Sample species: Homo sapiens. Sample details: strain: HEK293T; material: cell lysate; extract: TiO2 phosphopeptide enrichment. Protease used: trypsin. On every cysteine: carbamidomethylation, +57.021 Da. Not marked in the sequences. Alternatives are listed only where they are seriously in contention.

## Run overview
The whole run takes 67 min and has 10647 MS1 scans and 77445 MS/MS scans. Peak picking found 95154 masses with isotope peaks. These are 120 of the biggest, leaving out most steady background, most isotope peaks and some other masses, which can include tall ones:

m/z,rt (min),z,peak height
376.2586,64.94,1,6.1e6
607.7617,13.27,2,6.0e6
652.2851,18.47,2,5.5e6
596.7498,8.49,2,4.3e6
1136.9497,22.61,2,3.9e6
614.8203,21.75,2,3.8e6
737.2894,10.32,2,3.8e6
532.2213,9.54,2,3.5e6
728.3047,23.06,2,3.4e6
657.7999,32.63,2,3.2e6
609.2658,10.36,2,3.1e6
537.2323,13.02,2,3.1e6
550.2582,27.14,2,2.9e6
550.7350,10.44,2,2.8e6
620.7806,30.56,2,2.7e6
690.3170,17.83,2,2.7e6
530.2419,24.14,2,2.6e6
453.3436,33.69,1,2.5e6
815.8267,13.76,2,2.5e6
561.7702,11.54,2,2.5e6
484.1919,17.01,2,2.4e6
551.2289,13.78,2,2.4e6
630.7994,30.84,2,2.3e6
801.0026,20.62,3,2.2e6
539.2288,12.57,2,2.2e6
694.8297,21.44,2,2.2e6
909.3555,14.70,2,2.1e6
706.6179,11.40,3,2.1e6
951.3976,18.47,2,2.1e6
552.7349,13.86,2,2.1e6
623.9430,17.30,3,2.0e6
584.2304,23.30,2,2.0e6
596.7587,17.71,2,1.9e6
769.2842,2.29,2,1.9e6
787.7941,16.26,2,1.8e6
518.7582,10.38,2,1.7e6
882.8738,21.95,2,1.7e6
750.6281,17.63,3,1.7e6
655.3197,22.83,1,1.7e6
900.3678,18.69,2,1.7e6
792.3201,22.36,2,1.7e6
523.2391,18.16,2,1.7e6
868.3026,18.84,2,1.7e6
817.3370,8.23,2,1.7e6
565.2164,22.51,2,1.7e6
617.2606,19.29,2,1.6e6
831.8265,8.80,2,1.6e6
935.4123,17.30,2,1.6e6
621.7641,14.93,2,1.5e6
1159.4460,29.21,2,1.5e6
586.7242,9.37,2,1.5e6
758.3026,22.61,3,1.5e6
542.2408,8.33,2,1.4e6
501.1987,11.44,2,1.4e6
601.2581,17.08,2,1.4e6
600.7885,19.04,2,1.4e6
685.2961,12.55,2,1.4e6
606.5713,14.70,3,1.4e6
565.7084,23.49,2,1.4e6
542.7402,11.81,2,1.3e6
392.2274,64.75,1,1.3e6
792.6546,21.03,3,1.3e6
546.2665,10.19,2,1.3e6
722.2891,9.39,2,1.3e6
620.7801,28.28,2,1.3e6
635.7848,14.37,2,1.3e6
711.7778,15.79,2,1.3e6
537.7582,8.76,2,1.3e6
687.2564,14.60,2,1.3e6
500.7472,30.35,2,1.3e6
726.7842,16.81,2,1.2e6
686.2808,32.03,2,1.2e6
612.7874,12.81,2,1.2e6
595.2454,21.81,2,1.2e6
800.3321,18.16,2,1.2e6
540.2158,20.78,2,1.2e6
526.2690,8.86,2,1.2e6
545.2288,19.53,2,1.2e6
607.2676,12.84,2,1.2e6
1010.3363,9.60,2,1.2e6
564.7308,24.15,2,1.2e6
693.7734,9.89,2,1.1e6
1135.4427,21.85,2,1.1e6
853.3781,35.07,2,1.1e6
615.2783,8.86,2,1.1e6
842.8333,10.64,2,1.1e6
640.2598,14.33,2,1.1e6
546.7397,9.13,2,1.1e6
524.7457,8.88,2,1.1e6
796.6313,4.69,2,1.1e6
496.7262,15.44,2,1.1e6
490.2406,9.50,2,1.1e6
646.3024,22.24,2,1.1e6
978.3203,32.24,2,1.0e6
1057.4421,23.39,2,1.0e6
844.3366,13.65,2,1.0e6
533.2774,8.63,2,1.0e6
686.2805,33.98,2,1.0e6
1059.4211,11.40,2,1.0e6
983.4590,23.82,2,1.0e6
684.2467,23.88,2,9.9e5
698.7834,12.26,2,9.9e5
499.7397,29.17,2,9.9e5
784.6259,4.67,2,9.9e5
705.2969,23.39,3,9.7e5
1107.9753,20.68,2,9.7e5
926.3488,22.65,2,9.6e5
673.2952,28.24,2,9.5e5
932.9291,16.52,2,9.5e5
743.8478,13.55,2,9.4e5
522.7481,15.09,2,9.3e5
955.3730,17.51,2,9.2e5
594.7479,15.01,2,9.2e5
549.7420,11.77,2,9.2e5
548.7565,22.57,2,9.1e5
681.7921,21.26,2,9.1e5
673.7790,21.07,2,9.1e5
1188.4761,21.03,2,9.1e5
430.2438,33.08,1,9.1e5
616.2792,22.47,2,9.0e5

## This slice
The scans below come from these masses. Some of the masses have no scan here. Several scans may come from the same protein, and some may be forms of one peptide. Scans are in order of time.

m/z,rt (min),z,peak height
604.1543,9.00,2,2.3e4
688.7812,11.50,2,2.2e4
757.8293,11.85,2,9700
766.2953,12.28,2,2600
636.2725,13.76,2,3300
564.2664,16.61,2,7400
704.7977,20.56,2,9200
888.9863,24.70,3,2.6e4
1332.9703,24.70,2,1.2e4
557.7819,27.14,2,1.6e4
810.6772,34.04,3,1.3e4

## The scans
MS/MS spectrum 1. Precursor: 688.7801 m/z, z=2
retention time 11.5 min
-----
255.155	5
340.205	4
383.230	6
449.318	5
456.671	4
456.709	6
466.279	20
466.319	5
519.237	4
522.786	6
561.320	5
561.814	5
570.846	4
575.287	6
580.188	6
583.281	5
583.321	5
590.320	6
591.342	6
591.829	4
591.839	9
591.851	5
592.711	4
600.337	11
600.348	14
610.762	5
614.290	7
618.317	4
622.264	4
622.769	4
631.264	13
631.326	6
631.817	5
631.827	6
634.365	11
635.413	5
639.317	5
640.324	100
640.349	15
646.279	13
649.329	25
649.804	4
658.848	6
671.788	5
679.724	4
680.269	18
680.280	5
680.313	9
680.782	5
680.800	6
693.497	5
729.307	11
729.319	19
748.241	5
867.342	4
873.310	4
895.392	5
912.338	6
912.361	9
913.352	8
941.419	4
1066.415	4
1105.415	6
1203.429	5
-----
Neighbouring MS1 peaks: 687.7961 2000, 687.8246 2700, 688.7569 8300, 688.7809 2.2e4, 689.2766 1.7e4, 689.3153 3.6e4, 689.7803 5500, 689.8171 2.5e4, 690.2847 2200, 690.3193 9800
Fragment annotation:
* 1105.42 = y(8)
* 631.26 = y(9)++ +R
* 614.29 = b(5)
* 729.32 = b(6) +D
* 873.31 = y(6)-H2O
* 622.26 = y(9)-H2O++
* 592.71 = b(9)-H2O++
* 680.27 = precursor-NH3++
* 622.77 = y(9)-H2O++ 13C
Interpretation: DRDVQDETY[Phospho]R - 0.65; or DRDVQDET[Phospho]YR - 0.20
Positional isomers that this scan does not fully resolve.

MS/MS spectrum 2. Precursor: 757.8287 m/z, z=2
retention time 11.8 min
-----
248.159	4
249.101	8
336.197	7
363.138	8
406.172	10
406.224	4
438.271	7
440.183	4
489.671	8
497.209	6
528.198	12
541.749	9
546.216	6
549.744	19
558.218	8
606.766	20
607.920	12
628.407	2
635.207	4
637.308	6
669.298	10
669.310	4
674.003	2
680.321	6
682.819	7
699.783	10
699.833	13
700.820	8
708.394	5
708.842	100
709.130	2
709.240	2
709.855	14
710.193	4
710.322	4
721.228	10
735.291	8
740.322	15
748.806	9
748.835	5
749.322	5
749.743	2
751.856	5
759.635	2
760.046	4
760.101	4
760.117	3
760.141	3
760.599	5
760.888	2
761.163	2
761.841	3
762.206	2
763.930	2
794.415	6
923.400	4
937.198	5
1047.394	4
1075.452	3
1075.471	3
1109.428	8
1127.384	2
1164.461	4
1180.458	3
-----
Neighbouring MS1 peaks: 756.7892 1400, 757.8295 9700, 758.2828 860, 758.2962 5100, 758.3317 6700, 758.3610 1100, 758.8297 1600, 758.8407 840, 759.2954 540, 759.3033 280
Fragment annotation:
* 248.16 = y(2) +TK
* 406.22 = y(4) +AS
* 794.42 = y(8)
* 1075.47 = y(11) +GGS[Phospho]
* 606.77 = y(12)++ +H
* 440.18 = b(4)
* 497.21 = b(5) +G
* 721.23 = b(7) +GS[Phospho]
* 1109.43 = b(11)
* 1180.46 = b(12) +A
* 406.17 = b(9)-H3PO4++
* 489.67 = b(10)-H2O++
* 546.22 = b(11)-H2O++
* 541.75 = b(12)-H3PO4++
* 708.84 = precursor-H3PO4++
* 748.84 = precursor-H2O++
* 749.32 = precursor-NH3++
Interpretation: SSQHGGS[Phospho]STSLASTK - 0.90

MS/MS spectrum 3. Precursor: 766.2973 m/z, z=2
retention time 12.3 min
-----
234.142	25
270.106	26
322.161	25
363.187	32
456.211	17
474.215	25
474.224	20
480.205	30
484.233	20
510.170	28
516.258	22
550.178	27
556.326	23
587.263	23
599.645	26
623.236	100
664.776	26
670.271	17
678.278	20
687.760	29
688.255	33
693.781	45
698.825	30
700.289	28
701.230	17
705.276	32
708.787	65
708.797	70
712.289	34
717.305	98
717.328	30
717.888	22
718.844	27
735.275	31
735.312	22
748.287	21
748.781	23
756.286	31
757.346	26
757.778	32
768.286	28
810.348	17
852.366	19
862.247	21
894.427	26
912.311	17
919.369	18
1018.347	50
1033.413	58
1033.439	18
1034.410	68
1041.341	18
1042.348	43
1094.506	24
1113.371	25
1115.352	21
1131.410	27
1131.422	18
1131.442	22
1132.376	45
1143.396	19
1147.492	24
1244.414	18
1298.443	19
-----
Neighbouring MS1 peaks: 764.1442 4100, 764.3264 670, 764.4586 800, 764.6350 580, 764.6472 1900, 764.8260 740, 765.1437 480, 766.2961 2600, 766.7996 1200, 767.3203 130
Fragment annotation:
* 234.14 = y(2) +SK
* 363.19 = y(3) +E
* 735.31 = y(6) +DEQ
* 912.31 = b(8)
* 1041.34 = b(9) +E
* 1298.44 = b(11) +QE
* 474.22 = y(4)-NH3
* 919.37 = y(8)-H3PO4
* 1033.41 = y(9)-H3PO4
* 1113.37 = y(9)-H2O
* 270.11 = b(3)-H2O
* 717.31 = precursor-H3PO4++
* 757.78 = precursor-NH3++
* 1034.41 = y(9)-H3PO4 13C
Interpretation: GTEINS[Phospho]DDEQESK - 0.99

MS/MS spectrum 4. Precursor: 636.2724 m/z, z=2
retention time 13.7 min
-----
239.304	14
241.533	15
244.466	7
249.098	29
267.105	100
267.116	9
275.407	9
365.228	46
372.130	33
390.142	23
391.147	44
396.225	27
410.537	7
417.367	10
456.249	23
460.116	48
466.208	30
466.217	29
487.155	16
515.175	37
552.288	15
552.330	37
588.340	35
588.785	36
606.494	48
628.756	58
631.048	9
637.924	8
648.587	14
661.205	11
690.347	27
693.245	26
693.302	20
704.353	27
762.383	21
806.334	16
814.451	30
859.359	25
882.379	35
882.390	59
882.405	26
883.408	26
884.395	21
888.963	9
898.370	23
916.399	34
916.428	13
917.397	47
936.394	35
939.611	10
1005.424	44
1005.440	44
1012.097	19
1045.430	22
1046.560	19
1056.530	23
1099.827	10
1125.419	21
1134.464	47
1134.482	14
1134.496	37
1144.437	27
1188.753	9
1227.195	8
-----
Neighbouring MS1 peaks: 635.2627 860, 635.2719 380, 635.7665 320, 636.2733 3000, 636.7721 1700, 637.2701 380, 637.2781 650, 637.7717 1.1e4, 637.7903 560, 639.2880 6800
Fragment annotation:
* 390.14 = y(2) +Y[Phospho]K
* 693.25 = y(5) +STD
* 806.33 = y(6) +L
* 1005.42 = y(8) +AQ
* 1134.46 = y(9) +E
* 267.11 = b(2) +HE
* 882.39 = b(8)
* 1125.42 = b(9) +Y[Phospho]
* 372.13 = y(2)-H2O
* 487.16 = y(3)-H2O
* 249.10 = b(2)-H2O
Interpretation: HEAQLSTDY[Phospho]K - 0.99

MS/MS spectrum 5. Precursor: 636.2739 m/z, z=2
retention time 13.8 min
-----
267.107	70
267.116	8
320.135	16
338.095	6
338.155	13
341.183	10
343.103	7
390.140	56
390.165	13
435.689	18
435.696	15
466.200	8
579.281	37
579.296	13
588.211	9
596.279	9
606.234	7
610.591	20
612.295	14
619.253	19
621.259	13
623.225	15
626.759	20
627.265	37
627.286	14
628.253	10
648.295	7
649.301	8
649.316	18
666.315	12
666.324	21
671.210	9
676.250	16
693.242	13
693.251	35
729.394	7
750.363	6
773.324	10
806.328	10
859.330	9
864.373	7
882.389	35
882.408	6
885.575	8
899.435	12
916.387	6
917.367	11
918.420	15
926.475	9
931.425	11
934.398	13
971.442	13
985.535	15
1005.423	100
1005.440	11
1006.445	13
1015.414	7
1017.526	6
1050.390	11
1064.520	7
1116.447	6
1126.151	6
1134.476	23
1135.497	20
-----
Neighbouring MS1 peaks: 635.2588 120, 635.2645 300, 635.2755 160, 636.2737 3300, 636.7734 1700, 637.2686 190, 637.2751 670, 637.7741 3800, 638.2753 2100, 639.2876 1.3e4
The same precursor as scan 4 and at about the same time. The peaks in common include that scan's b(2), b(8), y(2), y(5), y(6), y(8) and y(9).
Fragment annotation:
* 390.14 = y(2) +Y[Phospho]K
* 693.25 = y(5) +STD
* 806.33 = y(6) +L
* 934.40 = y(7) +Q
* 1005.42 = y(8) +A
* 1134.48 = y(9) +E
* 267.11 = b(2) +HE
* 466.20 = b(4) +AQ
* 579.28 = b(5) +L
* 666.32 = b(6) +S
* 882.39 = b(8) +TD
* 588.21 = y(4)-H2O
* 916.39 = y(7)-H2O
* 917.37 = y(7)-NH3
* 1116.45 = y(9)-H2O
* 320.14 = b(3)-H2O
* 648.30 = b(6)-H2O
* 649.30 = b(6)-NH3
* 864.37 = b(8)-H2O
* 627.27 = precursor-H2O++
Interpretation: HEAQLSTDY[Phospho]K - 0.99

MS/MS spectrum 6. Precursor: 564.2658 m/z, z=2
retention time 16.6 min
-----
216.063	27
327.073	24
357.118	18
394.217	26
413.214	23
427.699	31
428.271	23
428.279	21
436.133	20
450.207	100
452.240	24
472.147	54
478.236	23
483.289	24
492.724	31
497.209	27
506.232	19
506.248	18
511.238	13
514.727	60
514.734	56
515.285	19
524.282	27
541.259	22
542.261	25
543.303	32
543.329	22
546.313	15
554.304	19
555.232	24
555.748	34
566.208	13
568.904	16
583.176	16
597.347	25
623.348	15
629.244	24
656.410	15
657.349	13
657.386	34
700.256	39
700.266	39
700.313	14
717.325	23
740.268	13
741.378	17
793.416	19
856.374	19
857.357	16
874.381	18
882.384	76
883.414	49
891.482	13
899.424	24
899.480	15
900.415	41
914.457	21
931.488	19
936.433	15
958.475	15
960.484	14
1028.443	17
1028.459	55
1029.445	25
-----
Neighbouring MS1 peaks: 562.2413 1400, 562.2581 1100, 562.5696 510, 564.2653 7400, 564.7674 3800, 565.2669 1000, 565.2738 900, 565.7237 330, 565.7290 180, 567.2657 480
Fragment annotation:
* 428.27 = y(3) +RPR
* 543.30 = y(4) +D
* 899.42 = y(6) +Y[Phospho]I
* 450.21 = y(6)++
* 1028.46 = y(7) +E
* 514.73 = y(7)++
* 472.15 = b(3) +VEY[Phospho]
* 700.26 = b(5) +ID
* 856.37 = b(6) +R
* 882.38 = y(6)-NH3
* 515.29 = precursor-H3PO4++
* 555.75 = precursor-NH3++
Interpretation: VEY[Phospho]IDRPR - 0.99

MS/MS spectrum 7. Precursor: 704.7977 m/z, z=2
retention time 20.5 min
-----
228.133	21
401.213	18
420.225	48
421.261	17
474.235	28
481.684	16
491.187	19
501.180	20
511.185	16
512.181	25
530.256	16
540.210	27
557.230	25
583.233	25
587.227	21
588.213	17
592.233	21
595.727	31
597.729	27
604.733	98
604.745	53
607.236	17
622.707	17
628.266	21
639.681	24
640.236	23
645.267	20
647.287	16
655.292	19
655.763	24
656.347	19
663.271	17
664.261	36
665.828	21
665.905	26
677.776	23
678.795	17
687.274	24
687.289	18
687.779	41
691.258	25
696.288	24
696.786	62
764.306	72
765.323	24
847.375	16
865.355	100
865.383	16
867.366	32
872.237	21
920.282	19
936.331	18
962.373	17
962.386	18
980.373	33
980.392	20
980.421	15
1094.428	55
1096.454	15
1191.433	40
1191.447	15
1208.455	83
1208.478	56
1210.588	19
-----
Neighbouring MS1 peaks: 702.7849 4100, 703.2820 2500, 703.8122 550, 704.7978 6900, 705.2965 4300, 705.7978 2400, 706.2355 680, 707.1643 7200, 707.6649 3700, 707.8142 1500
Fragment annotation:
* 420.23 = y(3) +CIK
* 764.31 = y(5) +TY[Phospho]
* 865.36 = y(6) +T
* 980.37 = y(7) +D
* 1094.43 = y(8) +N
* 1208.46 = y(9) +N
* 604.73 = y(9)++
* 962.37 = y(7)-H2O
* 481.68 = y(7)-H2O++
* 1191.43 = y(9)-NH3
* 595.73 = y(9)-H2O++
* 628.27 = b(6)-NH3
* 696.29 = precursor-NH3++
Interpretation: SINNDTTY[Phospho]CIK - 0.99

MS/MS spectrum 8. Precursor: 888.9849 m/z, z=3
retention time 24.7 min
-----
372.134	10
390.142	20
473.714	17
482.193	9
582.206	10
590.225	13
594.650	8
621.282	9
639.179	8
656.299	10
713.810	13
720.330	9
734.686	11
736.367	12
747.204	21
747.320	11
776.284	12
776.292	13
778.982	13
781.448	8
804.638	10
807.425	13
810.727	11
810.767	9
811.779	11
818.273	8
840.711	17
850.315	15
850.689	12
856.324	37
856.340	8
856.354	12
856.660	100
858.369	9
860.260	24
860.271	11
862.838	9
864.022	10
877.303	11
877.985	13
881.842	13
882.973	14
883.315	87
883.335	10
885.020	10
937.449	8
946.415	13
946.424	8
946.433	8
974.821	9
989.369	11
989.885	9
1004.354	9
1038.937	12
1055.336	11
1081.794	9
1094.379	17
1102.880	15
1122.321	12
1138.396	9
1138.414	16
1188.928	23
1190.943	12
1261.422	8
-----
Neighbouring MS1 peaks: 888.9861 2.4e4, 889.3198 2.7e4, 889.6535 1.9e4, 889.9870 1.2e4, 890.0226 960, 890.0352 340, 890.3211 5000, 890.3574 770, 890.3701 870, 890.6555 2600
Fragment annotation:
* 720.33 = y(6)
* 946.42 = y(8) +PE
* 473.71 = y(8)++
* 656.30 = y(11)++ +HEV
* 713.81 = y(12)++ +D
* 1102.88 = y(18)++
* 1138.40 = y(19)++ +A
* 1188.93 = y(20)++ +T
* 390.14 = b(3) +CQT
* 590.23 = b(5) +AE
* 776.28 = b(7) +AD
* 810.73 = b(13)++
* 860.27 = b(14)++ +V
* 989.37 = y(17)-H3PO4++
* 1094.38 = y(18)-NH3++
* 372.13 = b(3)-H2O
* 856.32 = precursor-H3PO4+++
* 882.97 = precursor-H2O+++
* 883.32 = precursor-NH3+++
* 856.66 = precursor-H3PO4+++ 13C
Interpretation: CQTAEADS[Phospho]ES[Phospho]DHEVPEPESEMK - 0.90

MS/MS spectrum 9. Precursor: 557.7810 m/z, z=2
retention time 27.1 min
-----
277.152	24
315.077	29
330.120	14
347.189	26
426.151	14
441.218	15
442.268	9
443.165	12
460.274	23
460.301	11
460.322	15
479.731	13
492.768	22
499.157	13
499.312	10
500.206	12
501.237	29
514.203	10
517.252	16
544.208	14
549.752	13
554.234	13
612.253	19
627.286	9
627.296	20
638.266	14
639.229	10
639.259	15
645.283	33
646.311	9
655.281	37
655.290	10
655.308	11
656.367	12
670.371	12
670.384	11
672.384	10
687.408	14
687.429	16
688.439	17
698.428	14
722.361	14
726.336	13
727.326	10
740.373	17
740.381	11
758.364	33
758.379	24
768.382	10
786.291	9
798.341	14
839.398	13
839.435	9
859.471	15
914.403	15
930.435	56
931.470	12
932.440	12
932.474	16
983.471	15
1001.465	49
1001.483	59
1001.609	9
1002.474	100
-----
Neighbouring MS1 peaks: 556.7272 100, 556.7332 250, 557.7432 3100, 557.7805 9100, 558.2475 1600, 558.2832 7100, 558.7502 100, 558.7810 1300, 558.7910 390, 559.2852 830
Fragment annotation:
* 347.19 = y(3) +AEK
* 460.27 = y(4) +L
* 687.41 = y(6) +QV
* 930.44 = y(7) +Y[Phospho]
* 1001.47 = y(8) +A
* 501.24 = y(8)++
* 655.28 = b(5)
* 768.38 = b(6) +L
* 839.40 = b(7) +A
* 442.27 = y(4)-H2O
* 670.37 = y(6)-NH3
* 983.47 = y(8)-H2O
* 638.27 = b(5)-NH3
* 627.29 = a(5)
* 740.37 = a(6)
Interpretation: LAY[Phospho]QVLAEK - 0.99

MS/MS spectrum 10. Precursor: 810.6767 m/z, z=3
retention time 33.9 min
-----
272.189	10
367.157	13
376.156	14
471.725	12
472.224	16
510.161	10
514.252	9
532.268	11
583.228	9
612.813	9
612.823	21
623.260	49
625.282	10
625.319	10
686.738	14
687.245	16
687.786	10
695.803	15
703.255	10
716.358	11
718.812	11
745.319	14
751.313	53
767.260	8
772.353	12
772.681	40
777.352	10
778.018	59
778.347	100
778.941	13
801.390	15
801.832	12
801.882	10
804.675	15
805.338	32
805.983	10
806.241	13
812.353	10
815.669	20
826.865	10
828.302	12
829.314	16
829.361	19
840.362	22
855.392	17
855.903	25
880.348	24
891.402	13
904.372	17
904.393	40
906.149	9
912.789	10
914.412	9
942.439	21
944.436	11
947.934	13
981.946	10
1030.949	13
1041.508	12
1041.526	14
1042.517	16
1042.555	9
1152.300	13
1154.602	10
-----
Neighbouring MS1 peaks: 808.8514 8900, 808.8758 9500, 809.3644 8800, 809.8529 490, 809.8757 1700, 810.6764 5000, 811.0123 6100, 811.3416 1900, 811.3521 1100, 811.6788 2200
Fragment annotation:
* 625.32 = y(5)
* 1041.51 = y(9)
* 1154.60 = y(10) +L
* 801.39 = y(14)-H2O++
* 801.88 = y(14)-NH3++
* 686.74 = b(11)-NH3++
* 778.02 = precursor-H3PO4+++
* 804.68 = precursor-H2O+++
* 687.25 = b(11)-NH3++ 13C
* 778.35 = precursor-H3PO4+++ 13C
Interpretation: CAFS[Phospho]HQGS[Phospho]IQLDSTLDSYLK - 0.60

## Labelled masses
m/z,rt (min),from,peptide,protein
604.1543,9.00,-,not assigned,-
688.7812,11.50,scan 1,DRDVQDETY[Phospho]R (site uncertain),PUS1
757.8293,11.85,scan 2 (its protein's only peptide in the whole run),SSQHGGS[Phospho]STSLASTK,DCLK1 (rests on one peptide)
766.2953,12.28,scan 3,GTEINS[Phospho]DDEQESK,NCAPG
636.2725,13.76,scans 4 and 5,HEAQLSTDY[Phospho]K,TTC28
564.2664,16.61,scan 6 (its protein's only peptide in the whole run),VEY[Phospho]IDRPR,BTBD1 (rests on one peptide)
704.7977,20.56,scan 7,SINNDTTY[Phospho]CIK,LACTB2
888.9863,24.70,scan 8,CQTAEADS[Phospho]ES[Phospho]DHEVPEPESEMK,NCAPG
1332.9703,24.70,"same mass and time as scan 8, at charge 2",CQTAEADS[Phospho]ES[Phospho]DHEVPEPESEMK,NCAPG
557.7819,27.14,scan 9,LAY[Phospho]QVLAEK,NCAPG
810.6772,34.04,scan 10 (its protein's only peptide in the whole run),CAFS[Phospho]HQGS[Phospho]IQLDSTLDSYLK (uncertain),"CYP4Z1 (or a close relative), if the peptide is right (rests on one peptide)"

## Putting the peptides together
- Scans 3, 8 and 9: 3 peptides of Condensin complex subunit 3 (NCAPG, Q9BPX3). These scans cover residues 227-235, 669-681 and 966-987 of its 1015 residues.